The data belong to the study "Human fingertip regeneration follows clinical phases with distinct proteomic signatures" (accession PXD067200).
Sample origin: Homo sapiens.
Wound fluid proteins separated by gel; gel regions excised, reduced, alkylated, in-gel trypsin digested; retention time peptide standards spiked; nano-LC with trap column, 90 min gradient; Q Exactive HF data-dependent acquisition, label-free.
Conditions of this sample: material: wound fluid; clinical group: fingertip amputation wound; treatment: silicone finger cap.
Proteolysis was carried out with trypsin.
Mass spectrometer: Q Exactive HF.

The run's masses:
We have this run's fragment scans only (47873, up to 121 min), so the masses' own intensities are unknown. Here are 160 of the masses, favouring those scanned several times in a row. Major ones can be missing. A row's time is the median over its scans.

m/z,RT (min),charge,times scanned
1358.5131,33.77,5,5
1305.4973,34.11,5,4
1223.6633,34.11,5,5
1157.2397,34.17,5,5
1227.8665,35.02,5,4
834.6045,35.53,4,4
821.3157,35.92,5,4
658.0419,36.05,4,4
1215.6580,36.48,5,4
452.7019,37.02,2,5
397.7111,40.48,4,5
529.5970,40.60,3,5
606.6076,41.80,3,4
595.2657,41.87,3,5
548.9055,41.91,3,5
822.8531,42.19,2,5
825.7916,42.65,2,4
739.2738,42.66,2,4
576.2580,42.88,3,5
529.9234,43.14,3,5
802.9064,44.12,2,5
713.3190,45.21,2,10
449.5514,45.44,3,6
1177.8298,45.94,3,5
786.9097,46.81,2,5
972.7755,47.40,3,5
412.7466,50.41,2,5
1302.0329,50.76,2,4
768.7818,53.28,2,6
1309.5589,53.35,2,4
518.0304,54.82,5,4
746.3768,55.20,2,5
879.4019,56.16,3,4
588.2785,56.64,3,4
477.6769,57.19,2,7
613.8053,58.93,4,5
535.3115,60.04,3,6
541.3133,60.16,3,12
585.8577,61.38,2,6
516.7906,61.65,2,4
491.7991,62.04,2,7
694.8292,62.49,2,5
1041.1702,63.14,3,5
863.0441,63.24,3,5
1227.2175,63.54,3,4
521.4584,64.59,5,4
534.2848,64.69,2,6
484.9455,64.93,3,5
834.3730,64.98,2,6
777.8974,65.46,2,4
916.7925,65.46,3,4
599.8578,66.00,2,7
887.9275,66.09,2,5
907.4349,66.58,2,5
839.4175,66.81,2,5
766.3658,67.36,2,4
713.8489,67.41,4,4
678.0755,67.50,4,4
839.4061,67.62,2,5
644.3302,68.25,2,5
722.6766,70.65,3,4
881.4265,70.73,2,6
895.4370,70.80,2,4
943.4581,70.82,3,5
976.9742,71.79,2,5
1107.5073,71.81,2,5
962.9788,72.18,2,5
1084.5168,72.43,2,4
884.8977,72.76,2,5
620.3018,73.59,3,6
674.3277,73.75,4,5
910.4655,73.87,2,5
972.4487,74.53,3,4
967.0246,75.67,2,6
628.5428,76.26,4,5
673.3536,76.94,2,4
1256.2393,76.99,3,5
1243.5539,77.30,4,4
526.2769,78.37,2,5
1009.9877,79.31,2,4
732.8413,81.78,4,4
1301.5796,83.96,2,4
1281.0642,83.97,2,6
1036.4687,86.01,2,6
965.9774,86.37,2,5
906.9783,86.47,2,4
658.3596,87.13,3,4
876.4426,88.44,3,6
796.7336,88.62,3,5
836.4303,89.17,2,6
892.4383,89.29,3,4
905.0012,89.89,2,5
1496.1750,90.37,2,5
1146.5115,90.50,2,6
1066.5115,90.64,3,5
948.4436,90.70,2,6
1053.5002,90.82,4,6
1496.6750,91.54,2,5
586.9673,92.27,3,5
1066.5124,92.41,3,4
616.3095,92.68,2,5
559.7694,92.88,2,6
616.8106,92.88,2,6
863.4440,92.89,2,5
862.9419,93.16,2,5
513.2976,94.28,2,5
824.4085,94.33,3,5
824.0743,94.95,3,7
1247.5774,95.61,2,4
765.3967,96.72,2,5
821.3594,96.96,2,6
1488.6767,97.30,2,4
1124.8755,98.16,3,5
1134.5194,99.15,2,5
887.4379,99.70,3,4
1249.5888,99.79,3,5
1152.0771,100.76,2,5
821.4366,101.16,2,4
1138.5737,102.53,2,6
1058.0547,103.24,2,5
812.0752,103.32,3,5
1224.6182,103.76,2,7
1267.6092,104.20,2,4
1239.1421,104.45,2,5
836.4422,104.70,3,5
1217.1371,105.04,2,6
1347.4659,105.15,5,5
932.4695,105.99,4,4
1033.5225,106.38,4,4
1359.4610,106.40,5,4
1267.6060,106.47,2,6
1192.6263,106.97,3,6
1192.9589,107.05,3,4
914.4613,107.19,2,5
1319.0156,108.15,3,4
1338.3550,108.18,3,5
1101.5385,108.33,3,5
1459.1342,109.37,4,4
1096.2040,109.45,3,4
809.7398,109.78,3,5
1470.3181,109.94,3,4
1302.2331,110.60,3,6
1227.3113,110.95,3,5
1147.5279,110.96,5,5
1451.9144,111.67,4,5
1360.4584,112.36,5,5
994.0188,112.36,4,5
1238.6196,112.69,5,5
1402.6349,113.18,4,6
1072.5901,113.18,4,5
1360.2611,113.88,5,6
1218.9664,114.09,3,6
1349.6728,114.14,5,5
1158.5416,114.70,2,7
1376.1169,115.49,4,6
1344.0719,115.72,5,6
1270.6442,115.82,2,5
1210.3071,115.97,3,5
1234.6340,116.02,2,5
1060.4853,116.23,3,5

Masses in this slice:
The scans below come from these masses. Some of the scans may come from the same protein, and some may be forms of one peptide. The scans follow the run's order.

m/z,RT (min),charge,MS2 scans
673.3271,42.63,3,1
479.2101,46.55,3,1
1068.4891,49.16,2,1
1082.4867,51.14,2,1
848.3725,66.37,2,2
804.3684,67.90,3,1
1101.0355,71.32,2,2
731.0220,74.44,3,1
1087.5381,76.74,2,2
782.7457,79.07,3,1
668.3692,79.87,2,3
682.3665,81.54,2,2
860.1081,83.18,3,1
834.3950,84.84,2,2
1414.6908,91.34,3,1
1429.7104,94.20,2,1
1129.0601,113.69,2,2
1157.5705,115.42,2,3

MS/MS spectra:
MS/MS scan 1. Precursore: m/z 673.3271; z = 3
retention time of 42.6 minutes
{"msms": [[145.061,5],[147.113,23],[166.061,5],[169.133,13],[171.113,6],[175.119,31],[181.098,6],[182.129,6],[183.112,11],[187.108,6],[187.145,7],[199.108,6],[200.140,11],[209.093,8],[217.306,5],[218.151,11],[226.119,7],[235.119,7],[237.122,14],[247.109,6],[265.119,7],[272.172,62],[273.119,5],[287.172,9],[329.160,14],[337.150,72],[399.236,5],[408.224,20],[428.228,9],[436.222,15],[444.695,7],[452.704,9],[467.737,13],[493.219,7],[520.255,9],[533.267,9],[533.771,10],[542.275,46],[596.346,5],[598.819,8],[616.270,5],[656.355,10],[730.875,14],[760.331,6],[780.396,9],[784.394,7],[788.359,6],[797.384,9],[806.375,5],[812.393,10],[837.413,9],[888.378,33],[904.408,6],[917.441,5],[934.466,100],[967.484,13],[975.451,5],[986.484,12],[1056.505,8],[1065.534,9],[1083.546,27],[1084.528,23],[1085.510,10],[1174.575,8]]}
Sequence: SGQSEDRQPVPGQQM(diox)TLK
Est. probability: 0.85
Source protein: Complement C3 (C3, P01024)
Ions assigned:
  145.061 b2
  147.113 y1
  273.119 b3
  444.695 b8^2
  467.737 y8^2
  493.219 b9^2
  780.396 y6
  837.413 y7
  888.378 b8
  917.441 y8-NH3
  934.466 y8

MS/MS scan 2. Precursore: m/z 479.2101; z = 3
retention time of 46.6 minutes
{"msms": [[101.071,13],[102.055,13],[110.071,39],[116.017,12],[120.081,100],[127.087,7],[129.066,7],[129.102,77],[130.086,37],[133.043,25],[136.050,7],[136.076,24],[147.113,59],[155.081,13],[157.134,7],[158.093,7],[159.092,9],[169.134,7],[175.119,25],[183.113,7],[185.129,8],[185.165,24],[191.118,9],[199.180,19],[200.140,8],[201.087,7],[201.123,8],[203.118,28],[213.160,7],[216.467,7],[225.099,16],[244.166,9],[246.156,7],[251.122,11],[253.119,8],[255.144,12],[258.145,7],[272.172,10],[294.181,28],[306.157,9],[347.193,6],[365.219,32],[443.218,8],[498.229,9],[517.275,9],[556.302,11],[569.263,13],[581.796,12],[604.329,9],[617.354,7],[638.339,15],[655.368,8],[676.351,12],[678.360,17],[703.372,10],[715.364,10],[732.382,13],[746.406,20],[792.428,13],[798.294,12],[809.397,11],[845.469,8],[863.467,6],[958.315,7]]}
Sequence: VSHS(fo)EDDC(cam)LAFK
Est. probability: 0.25
Close rivals: (fo)-VSHSEDDC(cam)LAFK - 0.05; VS(fo)HSEDDC(cam)LAFK - 0.05
The site of the modification is ambiguous.
Source protein: Complement C3 (C3, P01024), if the peptide is right
Ions assigned (best match):
  102.055 imm(E)
  110.071 imm(H)
  120.081 imm(F)
  129.102 y1-H2O
  130.086 y1-NH3
  133.043 imm(C(cam))
  147.113 y1
  183.113 y3^2
  294.181 y2
  306.157 b3-H2O
  365.219 y3
  638.339 y5
  798.294 b7
  958.315 b8

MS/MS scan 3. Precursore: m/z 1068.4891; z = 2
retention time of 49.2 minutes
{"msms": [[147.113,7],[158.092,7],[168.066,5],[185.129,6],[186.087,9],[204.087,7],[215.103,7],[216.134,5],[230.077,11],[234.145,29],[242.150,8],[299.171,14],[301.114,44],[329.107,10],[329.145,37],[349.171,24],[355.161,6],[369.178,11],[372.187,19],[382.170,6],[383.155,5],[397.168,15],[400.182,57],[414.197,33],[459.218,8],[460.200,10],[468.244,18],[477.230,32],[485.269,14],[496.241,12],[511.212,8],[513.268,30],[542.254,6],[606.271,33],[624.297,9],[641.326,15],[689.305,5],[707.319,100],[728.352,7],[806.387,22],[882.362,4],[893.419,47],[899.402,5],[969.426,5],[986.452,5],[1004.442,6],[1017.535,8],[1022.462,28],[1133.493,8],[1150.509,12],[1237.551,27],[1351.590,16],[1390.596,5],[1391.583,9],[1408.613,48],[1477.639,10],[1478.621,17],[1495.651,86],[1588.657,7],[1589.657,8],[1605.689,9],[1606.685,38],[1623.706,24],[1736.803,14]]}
Sequence: VDNALQSGNSQESVTEQDSK
Est. probability: 0.99
Source protein: Immunoglobulin kappa light chain (P0DOX7) (or a close relative)
Ions assigned:
  147.113 y1
  158.092 int. NA-CO
  185.129 int. AL
  186.087 int. NA
  215.103 b2
  216.134 y2-H2O
  230.077 int. DN
  234.145 y2
  242.150 int. LQ
  299.171 int. NAL
  301.114 int. DNA
  329.145 b3
  349.171 y3
  372.187 a4
  382.170 b4-H2O
  383.155 b4-NH3
  400.182 b4
  414.197 int. DNAL
  459.218 y4-H2O
  460.200 y4-NH3
  477.230 y4
  485.269 a5
  496.241 b5-NH3
  513.268 b5
  606.271 y5
  624.297 b6-NH3
  641.326 b6
  689.305 y6-H2O
  707.319 y6
  728.352 b7
  806.387 y7
  893.419 y8
  969.426 b10-NH3
  986.452 b10
  1004.442 y9-H2O
  1022.462 y9
  1133.493 y10-NH3
  1237.551 y11
  1351.590 y12
  1390.596 y13-H2O
  1391.583 y13-NH3
  1408.613 y13
  1477.639 y14-H2O
  1478.621 y14-NH3
  1495.651 y14
  1605.689 y15-H2O
  1606.685 y15-NH3
  1623.706 y15
  1736.803 y16

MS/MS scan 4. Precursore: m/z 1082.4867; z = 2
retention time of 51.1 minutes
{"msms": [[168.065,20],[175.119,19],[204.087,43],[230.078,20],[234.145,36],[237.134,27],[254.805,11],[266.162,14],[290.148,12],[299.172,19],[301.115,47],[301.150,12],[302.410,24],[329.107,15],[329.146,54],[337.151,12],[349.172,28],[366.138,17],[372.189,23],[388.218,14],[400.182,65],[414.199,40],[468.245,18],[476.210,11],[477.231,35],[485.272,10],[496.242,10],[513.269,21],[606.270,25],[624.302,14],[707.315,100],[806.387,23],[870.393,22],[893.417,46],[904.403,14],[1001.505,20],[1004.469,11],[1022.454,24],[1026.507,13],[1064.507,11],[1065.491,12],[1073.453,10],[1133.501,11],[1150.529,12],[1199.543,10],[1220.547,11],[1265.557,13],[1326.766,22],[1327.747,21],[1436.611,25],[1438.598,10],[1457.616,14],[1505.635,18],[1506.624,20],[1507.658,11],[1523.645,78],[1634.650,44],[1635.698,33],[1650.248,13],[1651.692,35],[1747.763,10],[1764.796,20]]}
Against scan 3, this peptide measures about 28.00 Da heavier. Recurring here: that scan's y2, y3, y4, y5, y6, y7, y8 and y9. Moved by the same mass: scan 3's y11 to 1265.557, y13 to 1436.611, y14 to 1523.645, y15 to 1651.692, y16 to 1764.796.
Sequence: VDNALQSGNS(fo)QESVTEQDSK
Est. probability: 0.90
Source protein: Immunoglobulin kappa light chain (P0DOX7) (or a close relative)
Ions assigned:
  230.078 int. DN
  234.145 y2
  299.172 int. NAL
  301.115 int. DNA
  301.150 a3
  329.146 b3
  349.172 y3
  372.189 a4
  400.182 b4
  414.199 int. DNAL
  477.231 y4
  485.272 a5
  496.242 b5-NH3
  513.269 b5
  606.270 y5
  624.302 b6-NH3
  707.315 y6
  806.387 y7
  893.417 y8
  1004.469 y9-H2O
  1022.454 y9
  1133.501 y10-NH3
  1150.529 y10
  1265.557 y11
  1436.611 y13
  1505.635 y14-H2O
  1506.624 y14-NH3
  1523.645 y14
  1634.650 y15-NH3
  1651.692 y15
  1747.763 y16-NH3
  1764.796 y16

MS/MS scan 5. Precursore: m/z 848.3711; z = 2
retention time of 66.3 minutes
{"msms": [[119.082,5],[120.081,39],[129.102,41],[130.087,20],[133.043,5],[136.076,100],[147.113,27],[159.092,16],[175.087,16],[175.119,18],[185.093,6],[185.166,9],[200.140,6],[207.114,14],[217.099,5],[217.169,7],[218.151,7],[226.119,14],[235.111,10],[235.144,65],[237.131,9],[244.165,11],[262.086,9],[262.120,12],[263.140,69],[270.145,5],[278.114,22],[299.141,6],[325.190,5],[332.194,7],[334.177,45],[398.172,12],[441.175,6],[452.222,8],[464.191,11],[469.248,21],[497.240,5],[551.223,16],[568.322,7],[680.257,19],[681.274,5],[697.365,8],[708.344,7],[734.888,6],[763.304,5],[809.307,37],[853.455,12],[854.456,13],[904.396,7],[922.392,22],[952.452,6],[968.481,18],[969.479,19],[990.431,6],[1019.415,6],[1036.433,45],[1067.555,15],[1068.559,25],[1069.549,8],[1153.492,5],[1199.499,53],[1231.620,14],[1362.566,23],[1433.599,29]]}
Sequence: VYAYYNLEESC(cam)T(fo)R
Est. probability: 0.80
Close rivals: VYAYYNLEES(fo)C(cam)TR - 0.10
The site of the modification is ambiguous.
Source protein: Complement C3 (C3, P01024)
Ions assigned (best match):
  133.043 imm(C(cam))
  136.076 imm(Y)
  175.119 y1
  235.144 a2
  263.140 b2
  278.114 int. YN
  334.177 b3
  398.172 int. YAY
  441.175 int. YYN
  464.191 y3
  497.240 b4
  551.223 y4
  680.257 y5
  809.307 y6
  922.392 y7
  1019.415 y8-NH3
  1036.433 y8
  1199.499 y9
  1362.566 y10
  1433.599 y11

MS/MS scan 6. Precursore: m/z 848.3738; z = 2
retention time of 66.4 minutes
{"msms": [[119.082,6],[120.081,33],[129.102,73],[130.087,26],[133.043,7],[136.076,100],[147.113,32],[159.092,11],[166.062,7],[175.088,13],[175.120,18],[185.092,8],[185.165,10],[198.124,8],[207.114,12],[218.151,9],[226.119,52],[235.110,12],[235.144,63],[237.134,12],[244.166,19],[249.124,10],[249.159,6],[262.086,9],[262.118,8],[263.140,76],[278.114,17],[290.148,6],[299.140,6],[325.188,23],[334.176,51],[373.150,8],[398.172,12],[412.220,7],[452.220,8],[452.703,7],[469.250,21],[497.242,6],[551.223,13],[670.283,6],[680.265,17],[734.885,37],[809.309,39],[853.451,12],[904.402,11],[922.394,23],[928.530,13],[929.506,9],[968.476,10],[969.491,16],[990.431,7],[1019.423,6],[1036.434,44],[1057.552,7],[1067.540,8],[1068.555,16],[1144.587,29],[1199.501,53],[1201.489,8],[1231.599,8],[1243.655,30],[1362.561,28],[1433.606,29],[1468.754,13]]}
Sequence: VYAYYNLEES(fo)C(cam)TR
Est. probability: 0.50
Close rivals: VYAYYNLEESC(cam)T(fo)R - 0.35
The site of the modification is ambiguous.
Source protein: Complement C3 (C3, P01024)
Ions assigned (best match):
  133.043 imm(C(cam))
  136.076 imm(Y)
  175.120 y1
  207.114 int. YA-CO
  235.110 int. YA
  235.144 a2
  262.086 int. C(cam)T
  263.140 b2
  278.114 int. YN
  334.176 b3
  398.172 int. YAY
  452.703 y7-H2O^2
  497.242 b4
  551.223 y4
  680.265 y5
  809.309 y6
  922.394 y7
  1019.423 y8-NH3
  1036.434 y8
  1199.501 y9
  1362.561 y10
  1433.606 y11

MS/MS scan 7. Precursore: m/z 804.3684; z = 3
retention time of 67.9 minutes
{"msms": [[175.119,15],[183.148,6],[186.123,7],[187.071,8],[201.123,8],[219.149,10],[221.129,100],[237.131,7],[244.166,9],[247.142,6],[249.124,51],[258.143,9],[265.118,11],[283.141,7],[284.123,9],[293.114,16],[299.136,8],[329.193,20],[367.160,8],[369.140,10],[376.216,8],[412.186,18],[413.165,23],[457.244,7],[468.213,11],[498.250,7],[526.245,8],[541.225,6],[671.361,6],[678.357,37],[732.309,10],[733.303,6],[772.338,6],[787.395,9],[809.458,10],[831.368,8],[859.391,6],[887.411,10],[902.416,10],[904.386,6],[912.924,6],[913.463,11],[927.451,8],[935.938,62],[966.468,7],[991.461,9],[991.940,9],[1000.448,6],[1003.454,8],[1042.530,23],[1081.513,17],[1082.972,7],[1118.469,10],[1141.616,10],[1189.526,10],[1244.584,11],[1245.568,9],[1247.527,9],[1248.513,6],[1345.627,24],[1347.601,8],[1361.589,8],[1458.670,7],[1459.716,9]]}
Sequence: TFYEPGEEITYS(fo)C(cam)KPGYVSR
Est. probability: 0.90
Source protein: Beta-2-glycoprotein 1 (APOH, P02749)
Ions assigned:
  175.119 y1
  187.071 int. GE
  221.129 a2
  249.124 b2
  265.118 int. TY
  284.123 int. EPG
  293.114 int. YE
  412.186 b3
  413.165 int. EPGE
  541.225 b4
  678.357 y6
  887.411 y15^2
  935.938 y16^2
  991.461 y17-H2O^2
  991.940 y17-NH3^2
  1000.448 y17^2
  1081.513 y9
  1244.584 y10
  1345.627 y11

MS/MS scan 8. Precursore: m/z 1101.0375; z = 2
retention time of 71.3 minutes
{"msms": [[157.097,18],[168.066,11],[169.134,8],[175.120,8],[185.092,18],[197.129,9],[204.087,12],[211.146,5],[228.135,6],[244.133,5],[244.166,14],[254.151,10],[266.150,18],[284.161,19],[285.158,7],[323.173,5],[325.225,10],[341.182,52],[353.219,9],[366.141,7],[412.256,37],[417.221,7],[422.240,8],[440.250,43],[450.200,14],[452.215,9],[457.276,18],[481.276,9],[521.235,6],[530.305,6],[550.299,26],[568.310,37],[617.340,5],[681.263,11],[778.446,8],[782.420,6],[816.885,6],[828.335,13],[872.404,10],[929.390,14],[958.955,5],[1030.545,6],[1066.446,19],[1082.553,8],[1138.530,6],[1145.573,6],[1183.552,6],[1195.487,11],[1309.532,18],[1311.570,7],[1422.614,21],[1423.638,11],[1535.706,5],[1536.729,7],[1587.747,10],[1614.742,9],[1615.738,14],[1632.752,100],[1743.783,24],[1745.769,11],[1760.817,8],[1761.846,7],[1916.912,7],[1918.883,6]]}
Sequence: unassigned

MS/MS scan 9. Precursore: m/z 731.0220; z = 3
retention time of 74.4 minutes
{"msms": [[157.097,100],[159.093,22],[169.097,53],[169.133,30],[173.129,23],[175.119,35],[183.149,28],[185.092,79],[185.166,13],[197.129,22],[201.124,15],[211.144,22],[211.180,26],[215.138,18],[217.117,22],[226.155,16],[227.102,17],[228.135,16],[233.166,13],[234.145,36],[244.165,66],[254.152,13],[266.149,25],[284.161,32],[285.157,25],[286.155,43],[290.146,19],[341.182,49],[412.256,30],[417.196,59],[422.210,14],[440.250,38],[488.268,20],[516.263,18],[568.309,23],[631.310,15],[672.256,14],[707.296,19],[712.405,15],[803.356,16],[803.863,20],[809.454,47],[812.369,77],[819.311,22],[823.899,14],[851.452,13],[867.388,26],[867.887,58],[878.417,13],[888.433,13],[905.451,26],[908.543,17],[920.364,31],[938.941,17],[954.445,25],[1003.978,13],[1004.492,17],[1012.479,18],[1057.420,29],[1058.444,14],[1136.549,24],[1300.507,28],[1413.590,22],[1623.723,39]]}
Sequence: SPVGVQPILNEHTFC(triox)VGMSK
Est. probability: 0.85
Source protein: Haptoglobin-related protein (HPR, P00739)
Ions assigned:
  157.097 a2
  169.133 int. PV-CO
  183.149 int. PI-CO
  185.092 b2
  197.129 int. PV
  211.144 int. PI
  217.117 y2-NH3
  234.145 y2
  266.149 b3-H2O
  284.161 b3
  341.182 b4
  422.210 y4
  440.250 b5
  568.309 b6
  672.256 y6
  707.296 y12^2
  803.356 y14-H2O^2
  803.863 y14-NH3^2
  812.369 y14^2
  867.388 y15-H2O^2
  867.887 y15-NH3^2
  920.364 y8
  954.445 y17^2
  1003.978 y18^2
  1057.420 y9
  1300.507 y11
  1413.590 y12
  1623.723 y14

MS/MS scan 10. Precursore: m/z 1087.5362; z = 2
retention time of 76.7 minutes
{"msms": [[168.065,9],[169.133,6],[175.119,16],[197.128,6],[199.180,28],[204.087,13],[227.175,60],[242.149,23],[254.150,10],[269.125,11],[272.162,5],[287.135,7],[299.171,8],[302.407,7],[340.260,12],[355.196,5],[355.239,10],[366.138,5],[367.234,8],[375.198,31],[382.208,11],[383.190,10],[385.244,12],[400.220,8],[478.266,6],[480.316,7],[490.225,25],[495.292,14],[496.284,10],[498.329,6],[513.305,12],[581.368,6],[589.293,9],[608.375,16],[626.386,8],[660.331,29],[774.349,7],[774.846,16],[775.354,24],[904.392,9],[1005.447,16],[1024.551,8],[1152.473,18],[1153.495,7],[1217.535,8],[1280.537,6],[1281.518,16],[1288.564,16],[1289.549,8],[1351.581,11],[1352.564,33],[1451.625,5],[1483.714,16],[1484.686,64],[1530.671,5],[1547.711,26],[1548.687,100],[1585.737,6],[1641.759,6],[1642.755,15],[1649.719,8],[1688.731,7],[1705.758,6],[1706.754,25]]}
Sequence: ILLQGTPVAQ(deam)M(ox)TEDAVDAER
Est. probability: 0.98
Source protein: Complement C3 (C3, P01024)
Ions assigned:
  169.133 int. PV-CO
  175.119 y1
  197.128 int. PV
  199.180 a2
  227.175 b2
  242.149 int. LQ
  287.135 y2-NH3
  299.171 int. LQG
  340.260 b3
  355.196 int. GTPV
  375.198 y3
  400.220 int. LQGT
  490.225 y4
  589.293 y5
  608.375 b6-H2O
  626.386 b6
  660.331 y6
  774.846 y14^2
  775.354 y7
  904.392 y8
  1005.447 y9
  1152.473 y10
  1281.518 y11
  1288.564 y12-CH4SO
  1352.564 y12
  1451.625 y13
  1484.686 y14-CH4SO
  1530.671 y14-H2O
  1548.687 y14
  1585.737 y15-CH4SO
  1642.755 y16-CH4SO
  1649.719 y15
  1688.731 y16-H2O
  1706.754 y16

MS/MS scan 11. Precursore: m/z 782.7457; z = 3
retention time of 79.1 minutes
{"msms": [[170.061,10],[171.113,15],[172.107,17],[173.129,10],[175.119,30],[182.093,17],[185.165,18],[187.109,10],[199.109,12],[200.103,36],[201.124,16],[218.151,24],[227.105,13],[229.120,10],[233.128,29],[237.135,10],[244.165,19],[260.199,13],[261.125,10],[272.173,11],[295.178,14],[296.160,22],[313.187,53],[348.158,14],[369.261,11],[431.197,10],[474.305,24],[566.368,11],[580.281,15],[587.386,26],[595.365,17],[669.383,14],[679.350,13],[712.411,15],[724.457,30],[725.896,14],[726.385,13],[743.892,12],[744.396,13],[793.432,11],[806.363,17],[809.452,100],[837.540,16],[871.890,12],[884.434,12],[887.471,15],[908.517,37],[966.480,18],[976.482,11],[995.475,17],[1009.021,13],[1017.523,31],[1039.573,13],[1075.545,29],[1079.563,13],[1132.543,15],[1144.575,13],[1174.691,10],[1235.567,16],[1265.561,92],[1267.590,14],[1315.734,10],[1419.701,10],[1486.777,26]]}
Sequence: QALPYSTVGNSNNYLHLSVLR
Est. probability: 0.99
Source protein: Complement C3 (C3, P01024)
Ions assigned:
  172.107 a2
  175.119 y1
  182.093 b2-H2O
  200.103 b2
  295.178 b3-H2O
  296.160 b3-NH3
  313.187 b3
  348.158 int. PYS
  369.261 y3-H2O
  474.305 y4
  587.386 y5
  724.457 y6
  743.892 y13^2
  744.396 y13^2 iso1
  793.432 y14^2
  837.540 y7
  887.471 y16^2
  1009.021 y18-NH3^2
  1017.523 y18^2
  1315.734 y11
  1486.777 y13

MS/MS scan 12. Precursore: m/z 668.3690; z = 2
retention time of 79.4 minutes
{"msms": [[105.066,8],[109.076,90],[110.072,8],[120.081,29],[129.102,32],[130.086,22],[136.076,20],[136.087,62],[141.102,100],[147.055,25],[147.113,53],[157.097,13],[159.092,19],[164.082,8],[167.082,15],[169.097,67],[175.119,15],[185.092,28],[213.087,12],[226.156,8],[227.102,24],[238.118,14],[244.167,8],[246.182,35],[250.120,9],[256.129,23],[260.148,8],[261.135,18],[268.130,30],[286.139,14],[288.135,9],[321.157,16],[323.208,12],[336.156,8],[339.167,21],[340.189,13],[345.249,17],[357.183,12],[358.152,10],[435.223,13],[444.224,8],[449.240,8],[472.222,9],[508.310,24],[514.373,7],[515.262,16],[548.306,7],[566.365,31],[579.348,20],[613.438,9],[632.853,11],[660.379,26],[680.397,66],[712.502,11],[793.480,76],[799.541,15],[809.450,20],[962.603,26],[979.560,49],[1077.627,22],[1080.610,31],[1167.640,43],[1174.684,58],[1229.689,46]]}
Sequence: APSTWLTAYVVK
Est. probability: 0.99
Source protein: Complement C3 (C3, P01024)
Ions assigned:
  129.102 y1-H2O
  130.086 y1-NH3
  136.076 imm(Y)
  141.102 a2
  147.113 y1
  157.097 int. PS-CO
  159.092 imm(W)
  167.082 int. PS-H2O
  169.097 b2
  185.092 int. PS
  238.118 b3-H2O
  246.182 y2
  256.129 b3
  268.130 int. PST-H2O
  286.139 int. PST
  288.135 int. TW
  336.156 int. TAY
  339.167 b4-H2O
  345.249 y3
  435.223 int. TAYV
  449.240 int. LTAY
  472.222 int. PSTW
  508.310 y4
  579.348 y5
  632.853 y11^2
  680.397 y6
  793.480 y7
  979.560 y8
  1080.610 y9
  1167.640 y10

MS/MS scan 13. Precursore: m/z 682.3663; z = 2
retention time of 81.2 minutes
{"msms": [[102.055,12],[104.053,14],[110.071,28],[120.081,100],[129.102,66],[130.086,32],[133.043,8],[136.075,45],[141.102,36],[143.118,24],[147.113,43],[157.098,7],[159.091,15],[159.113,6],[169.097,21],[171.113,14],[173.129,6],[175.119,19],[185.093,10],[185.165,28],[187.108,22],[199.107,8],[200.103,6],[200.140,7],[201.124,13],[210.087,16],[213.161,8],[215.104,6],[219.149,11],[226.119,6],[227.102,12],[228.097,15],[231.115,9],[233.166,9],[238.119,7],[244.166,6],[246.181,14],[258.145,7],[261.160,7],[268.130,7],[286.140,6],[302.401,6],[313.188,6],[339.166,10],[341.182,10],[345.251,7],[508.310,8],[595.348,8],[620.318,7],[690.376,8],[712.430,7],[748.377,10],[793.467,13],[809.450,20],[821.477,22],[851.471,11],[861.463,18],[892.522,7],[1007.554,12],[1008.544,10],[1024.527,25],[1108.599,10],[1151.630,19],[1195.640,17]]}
Relative to scan 12, the neutral mass is about 27.99 Da heavier. Shared peaks include scan 12's b2, y1, y2, y3 and y4. Moved by the same mass: scan 12's y7 to 821.477, y8 to 1007.554, y9 to 1108.599, y10 to 1195.640.
Sequence: APSTWLT(fo)AYVVK
Est. probability: 0.85
Source protein: Complement C3 (C3, P01024)
Ions assigned:
  129.102 y1-H2O
  130.086 y1-NH3
  136.075 imm(Y)
  141.102 a2
  147.113 y1
  159.091 imm(W)
  169.097 b2
  238.119 b3-H2O
  246.181 y2
  268.130 int. PST-H2O
  286.140 int. PST
  339.166 b4-H2O
  345.251 y3
  508.310 y4
  690.376 y6-H2O
  821.477 y7
  1007.554 y8
  1108.599 y9
  1195.640 y10

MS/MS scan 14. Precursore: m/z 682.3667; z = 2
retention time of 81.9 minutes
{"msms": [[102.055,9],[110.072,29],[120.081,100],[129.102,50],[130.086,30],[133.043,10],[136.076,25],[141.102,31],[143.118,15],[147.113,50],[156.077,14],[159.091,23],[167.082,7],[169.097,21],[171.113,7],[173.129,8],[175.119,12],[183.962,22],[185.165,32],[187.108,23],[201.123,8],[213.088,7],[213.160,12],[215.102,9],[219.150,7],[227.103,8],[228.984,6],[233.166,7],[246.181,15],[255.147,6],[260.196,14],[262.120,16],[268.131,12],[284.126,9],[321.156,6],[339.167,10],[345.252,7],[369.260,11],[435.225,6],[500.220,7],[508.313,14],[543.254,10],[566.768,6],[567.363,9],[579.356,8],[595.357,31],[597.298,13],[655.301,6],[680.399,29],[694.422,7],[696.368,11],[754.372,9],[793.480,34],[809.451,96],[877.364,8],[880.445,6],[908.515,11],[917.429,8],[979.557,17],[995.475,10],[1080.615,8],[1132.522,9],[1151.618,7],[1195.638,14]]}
Same precursor as scan 13. A modification may sit on another residue here, which would move the fragments between the two sites. The peaks in common include that scan's b2, y1, y2, y3, y4 and y10.
Sequence: APS(fo)TWLTAYVVK
Est. probability: 0.90
Source protein: Complement C3 (C3, P01024)
Ions assigned:
  129.102 y1-H2O
  130.086 y1-NH3
  136.076 imm(Y)
  141.102 a2
  147.113 y1
  159.091 imm(W)
  169.097 b2
  246.181 y2
  284.126 b3
  345.252 y3
  435.225 int. TAYV
  508.313 y4
  579.356 y5
  680.399 y6
  793.480 y7
  979.557 y8
  1080.615 y9
  1195.638 y10

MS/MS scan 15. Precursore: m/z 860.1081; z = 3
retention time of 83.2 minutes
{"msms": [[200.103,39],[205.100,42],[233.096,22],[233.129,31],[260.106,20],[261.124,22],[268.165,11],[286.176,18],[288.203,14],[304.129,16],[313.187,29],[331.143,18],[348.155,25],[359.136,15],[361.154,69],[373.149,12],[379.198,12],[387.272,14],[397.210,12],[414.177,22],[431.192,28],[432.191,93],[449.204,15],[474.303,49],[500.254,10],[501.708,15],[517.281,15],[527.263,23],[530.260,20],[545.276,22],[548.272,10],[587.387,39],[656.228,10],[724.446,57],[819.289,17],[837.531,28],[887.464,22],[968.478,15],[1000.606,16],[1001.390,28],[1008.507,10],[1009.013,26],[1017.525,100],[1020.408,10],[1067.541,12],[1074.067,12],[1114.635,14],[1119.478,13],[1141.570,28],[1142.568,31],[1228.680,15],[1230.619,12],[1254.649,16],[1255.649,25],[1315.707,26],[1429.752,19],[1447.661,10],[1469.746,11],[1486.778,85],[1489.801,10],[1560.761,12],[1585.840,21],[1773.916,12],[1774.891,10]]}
Compared with scan 11, the neutral mass is about 232.09 Da heavier. Shared peaks include scan 11's y4, y5, y6, y7, y11, y13, y16^2 and y18^2. Shifted by that mass: that scan's b2 to 432.191 (b4 here), b3 to 545.276 (b5 here).
Sequence: TMQALPYSTVGNSNNYLHLSVLR
Est. probability: 0.99
Source protein: Complement C3 (C3, P01024)
Ions assigned:
  200.103 int. QA
  205.100 a2
  233.096 b2
  233.129 int. PY-CO
  260.106 int. MQ
  261.124 int. PY
  288.203 y2
  313.187 int. QAL
  331.143 int. MQA
  348.155 int. PYS
  361.154 b3
  373.149 int. GNSN
  387.272 y3
  414.177 b4-H2O
  432.191 b4
  449.204 int. PYST
  474.303 y4
  517.281 a5
  527.263 b5-H2O
  545.276 b5
  548.272 int. PYSTV
  587.387 y5
  724.446 y6
  837.531 y7
  887.464 y16^2
  1009.013 y18-NH3^2
  1017.525 y18^2
  1074.067 y19^2
  1114.635 y9
  1228.680 y10
  1230.619 y22-NH3^2
  1315.707 y11
  1429.752 y12
  1447.661 b14-NH3
  1469.746 y13-NH3
  1486.778 y13
  1585.840 y14
  1773.916 y16

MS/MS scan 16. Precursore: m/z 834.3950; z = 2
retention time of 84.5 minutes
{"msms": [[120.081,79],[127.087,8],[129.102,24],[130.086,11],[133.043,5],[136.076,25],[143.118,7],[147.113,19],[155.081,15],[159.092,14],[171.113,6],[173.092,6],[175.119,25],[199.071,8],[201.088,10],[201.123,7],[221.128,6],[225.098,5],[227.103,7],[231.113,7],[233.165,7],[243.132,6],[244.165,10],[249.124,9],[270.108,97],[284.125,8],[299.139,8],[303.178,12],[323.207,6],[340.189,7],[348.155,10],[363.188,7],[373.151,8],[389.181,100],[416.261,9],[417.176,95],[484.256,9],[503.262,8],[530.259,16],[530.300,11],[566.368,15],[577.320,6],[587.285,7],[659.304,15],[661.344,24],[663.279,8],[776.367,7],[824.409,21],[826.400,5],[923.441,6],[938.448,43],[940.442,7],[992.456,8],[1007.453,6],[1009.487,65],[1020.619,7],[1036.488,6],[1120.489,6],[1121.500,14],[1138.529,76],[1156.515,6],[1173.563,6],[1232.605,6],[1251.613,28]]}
Sequence: (+26)-AGDFLEANYMNLQR
Est. probability: 0.90
Source protein: Complement C3 (C3, P01024)
Ions assigned:
  120.081 imm(F)
  127.087 a2
  136.076 imm(Y)
  155.081 b2
  173.092 int. EA-CO
  175.119 y1
  201.088 int. EA
  243.132 int. LE
  270.108 b3
  303.178 y2
  389.181 a4
  416.261 y3
  417.176 b4
  530.259 b5
  530.300 y4
  659.304 b6
  661.344 y5
  824.409 y6
  938.448 y7
  992.456 y8-NH3
  1007.453 b9
  1009.487 y8
  1121.500 y9-NH3
  1138.529 y9
  1251.613 y10

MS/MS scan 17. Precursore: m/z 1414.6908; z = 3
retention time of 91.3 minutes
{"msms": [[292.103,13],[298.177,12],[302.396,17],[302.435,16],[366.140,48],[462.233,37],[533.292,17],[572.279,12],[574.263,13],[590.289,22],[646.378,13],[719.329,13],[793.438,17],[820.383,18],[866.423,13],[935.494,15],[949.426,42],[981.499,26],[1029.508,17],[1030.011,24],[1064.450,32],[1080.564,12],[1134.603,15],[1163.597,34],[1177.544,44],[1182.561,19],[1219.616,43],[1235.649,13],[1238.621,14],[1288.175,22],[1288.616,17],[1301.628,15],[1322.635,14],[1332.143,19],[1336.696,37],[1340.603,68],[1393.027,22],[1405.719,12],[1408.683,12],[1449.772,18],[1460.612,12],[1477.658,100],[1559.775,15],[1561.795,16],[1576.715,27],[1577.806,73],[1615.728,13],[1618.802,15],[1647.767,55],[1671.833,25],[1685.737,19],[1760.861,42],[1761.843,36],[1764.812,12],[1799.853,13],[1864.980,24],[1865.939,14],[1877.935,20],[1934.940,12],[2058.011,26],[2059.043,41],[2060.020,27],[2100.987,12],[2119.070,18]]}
Sequence: LKHLIVTPSGC(cam)GEQN(deam)MIGM(ox)TPTVIAVHYLDETEQWEK
Est. probability: 0.30
Close rivals: LKHLIVTPSGC(cam)GEQNM(ox)IGMTPTVIAVHYLDETEQWEK picked at isotope +1 - 0.30; LKHLIVTPSGC(cam)GEQ(deam)NMIGM(ox)TPTVIAVHYLDETEQWEK - 0.15; LKHLIVTPSGC(cam)GEQNMIGM(ox)TPTVIAVHYLDETEQWEK picked at isotope +1 - 0.10
Source protein: Complement C3 (C3, P01024)
Ions assigned (best match):
  298.177 int. VTP
  462.233 y3
  572.279 y4-H2O
  590.289 y4
  719.329 y5
  820.383 y6
  949.426 y7
  1029.508 y17^2
  1030.011 y17^2 iso1
  1064.450 y8
  1177.544 y9
  1238.621 y21^2
  1288.616 y34^3
  1340.603 y10
  1408.683 p-H2O^3
  1460.612 y11-NH3
  1477.658 y11
  1576.715 y12
  1618.802 b15-NH3
  1647.767 y13
  1760.861 y14
  2058.011 y17

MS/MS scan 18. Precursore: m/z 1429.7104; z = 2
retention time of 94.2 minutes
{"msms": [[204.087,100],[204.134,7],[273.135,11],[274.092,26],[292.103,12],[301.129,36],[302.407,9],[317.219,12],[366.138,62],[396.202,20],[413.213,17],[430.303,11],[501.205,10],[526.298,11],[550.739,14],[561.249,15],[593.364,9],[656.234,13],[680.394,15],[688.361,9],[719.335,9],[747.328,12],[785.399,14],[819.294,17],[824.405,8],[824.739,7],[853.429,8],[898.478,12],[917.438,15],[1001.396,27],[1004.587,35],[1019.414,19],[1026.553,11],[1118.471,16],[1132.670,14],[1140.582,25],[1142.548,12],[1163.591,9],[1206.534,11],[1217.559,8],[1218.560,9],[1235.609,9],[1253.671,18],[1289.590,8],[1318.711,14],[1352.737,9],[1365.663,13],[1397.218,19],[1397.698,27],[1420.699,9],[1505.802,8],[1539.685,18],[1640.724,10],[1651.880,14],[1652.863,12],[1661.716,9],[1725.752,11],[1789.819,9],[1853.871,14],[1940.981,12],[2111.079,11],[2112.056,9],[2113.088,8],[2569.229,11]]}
Sequence: HYLM(ox)WGLSSDFWGEKPNLSYIIGK picked at isotope +1
Est. probability: 0.98
Source protein: Complement C3 (C3, P01024)
Ions assigned:
  204.134 y2
  273.135 a2
  301.129 b2
  317.219 y3
  396.202 b3-H2O
  430.303 y4
  561.249 b4
  593.364 y5
  680.394 y6
  719.335 a5
  747.328 b5
  917.438 b7
  1004.587 y9
  1132.670 y10
  1140.582 y20-NH3^2
  1206.534 b10
  1289.590 b11-CH4SO
  1420.699 p-NH3^2
  1539.685 b12
  1651.880 y14
  1725.752 b14
  1940.981 y17
  2111.079 y19

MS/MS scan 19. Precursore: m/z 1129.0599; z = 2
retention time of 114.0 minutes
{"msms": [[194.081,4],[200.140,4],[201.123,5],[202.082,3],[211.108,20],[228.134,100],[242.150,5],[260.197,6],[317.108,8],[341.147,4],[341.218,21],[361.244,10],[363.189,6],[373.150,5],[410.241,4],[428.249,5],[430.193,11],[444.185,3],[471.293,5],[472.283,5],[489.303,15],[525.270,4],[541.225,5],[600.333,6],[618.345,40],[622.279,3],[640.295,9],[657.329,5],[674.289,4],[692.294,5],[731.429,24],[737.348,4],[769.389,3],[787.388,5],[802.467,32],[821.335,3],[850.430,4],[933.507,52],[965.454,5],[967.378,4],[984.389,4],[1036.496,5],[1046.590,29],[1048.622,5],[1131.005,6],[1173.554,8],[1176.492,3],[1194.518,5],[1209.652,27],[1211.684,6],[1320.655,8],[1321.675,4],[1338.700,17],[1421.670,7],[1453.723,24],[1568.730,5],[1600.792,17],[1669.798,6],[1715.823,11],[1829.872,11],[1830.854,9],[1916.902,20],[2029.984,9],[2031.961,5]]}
Sequence: VQLSNDFDEYIMAIEQTIK
Est. probability: 0.99
Source protein: Complement C3 (C3, P01024)
Ions assigned:
  200.140 a2
  201.123 int. LS
  202.082 int. SN
  211.108 b2-NH3
  228.134 b2
  242.150 int. QL
  260.197 y2
  317.108 int. SND
  341.218 b3
  361.244 y3
  410.241 b4-H2O
  428.249 b4
  430.193 int. LSND
  471.293 y4-H2O
  489.303 y4
  525.270 b5-NH3
  600.333 y5-H2O
  618.345 y5
  640.295 b6-NH3
  731.429 y6
  802.467 y7
  933.507 y8
  1046.590 y9
  1209.652 y10
  1321.675 y11-NH3
  1338.700 y11
  1453.723 y12
  1600.792 y13
  1715.823 y14
  1829.872 y15
  1916.902 y16
  2029.984 y17

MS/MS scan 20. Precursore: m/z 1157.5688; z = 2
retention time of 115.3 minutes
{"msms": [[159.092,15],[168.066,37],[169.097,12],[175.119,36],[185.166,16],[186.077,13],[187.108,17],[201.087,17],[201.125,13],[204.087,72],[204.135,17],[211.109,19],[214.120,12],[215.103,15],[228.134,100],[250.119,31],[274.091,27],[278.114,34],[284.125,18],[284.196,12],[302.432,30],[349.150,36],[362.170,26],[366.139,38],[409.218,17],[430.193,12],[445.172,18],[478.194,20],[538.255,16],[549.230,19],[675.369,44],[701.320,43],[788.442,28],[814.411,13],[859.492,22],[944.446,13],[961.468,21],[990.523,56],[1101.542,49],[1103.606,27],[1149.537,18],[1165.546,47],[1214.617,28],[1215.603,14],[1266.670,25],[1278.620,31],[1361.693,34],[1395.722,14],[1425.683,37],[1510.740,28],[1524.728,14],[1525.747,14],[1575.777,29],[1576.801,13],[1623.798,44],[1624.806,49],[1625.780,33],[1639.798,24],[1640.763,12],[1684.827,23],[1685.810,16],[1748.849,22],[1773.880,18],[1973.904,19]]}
Relative to scan 19, the neutral mass is about 57.02 Da heavier. Recurring here: scan 19's b2. Moved by the same mass: scan 19's y5 to 675.369, y6 to 788.442, y7 to 859.492, y8 to 990.523, y9 to 1103.606.
Sequence: VQLSNDFDEYIMAIEQTIK(cam)
Est. probability: 0.70
Close rivals: VQLSNDFDEYIMAIE(cam)QTIK - 0.05
The site of the modification is ambiguous.
Source protein: Complement C3 (C3, P01024), if the peptide is right
Ions assigned (best match):
  187.108 y1-NH3
  204.135 y1
  211.109 b2-NH3
  228.134 b2
  430.193 int. LSND
  675.369 y5
  788.442 y6
  859.492 y7
  990.523 y8
  1103.606 y9
  1266.670 y10
  1395.722 y11
  1510.740 y12
  1639.798 b14
  1640.763 y13-NH3
  1973.904 y16

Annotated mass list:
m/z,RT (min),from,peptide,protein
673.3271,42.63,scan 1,SGQSEDRQPVPGQQM(diox)TLK,C3
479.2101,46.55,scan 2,VSHS(fo)EDDC(cam)LAFK (only a guess),"C3, if the peptide is right"
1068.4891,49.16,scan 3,VDNALQSGNSQESVTEQDSK,Immunoglobulin kappa light chain (P0DOX7) (or a close relative)
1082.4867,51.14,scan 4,VDNALQSGNS(fo)QESVTEQDSK,Immunoglobulin kappa light chain (P0DOX7) (or a close relative)
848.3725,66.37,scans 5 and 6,VYAYYNLEESC(cam)T(fo)R (site uncertain),C3
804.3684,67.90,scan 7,TFYEPGEEITYS(fo)C(cam)KPGYVSR,APOH
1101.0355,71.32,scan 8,unknown,-
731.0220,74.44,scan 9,SPVGVQPILNEHTFC(triox)VGMSK,HPR
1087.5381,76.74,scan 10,ILLQGTPVAQ(deam)M(ox)TEDAVDAER,C3
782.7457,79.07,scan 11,QALPYSTVGNSNNYLHLSVLR,C3
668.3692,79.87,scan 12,APSTWLTAYVVK,C3
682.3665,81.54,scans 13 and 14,APS(fo)TWLTAYVVK,C3
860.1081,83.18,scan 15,TMQALPYSTVGNSNNYLHLSVLR,C3
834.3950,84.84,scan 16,(+26)-AGDFLEANYMNLQR,C3
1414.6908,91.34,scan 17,LKHLIVTPSGC(cam)GEQN(deam)MIGM(ox)TPTVIAVHYLDETEQWEK (modification uncertain),C3
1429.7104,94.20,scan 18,HYLM(ox)WGLSSDFWGEKPNLSYIIGK picked at isotope +1,C3
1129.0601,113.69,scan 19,VQLSNDFDEYIMAIEQTIK,C3
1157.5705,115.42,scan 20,VQLSNDFDEYIMAIEQTIK(cam) (uncertain),"C3, if the peptide is right"

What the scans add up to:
- Scans 1, 5, 6, 10, 11, 12, 13, 14, 15, 16, 17, 18 and 19: 10 peptides of Complement C3 (C3, P01024). These scans cover residues 440-462, 567-584, 980-1036, 1073-1084, 1172-1185, 1479-1491, 1552-1570 and 1601-1624 of its 1663 residues. Scans 2 and 20 may belong here too.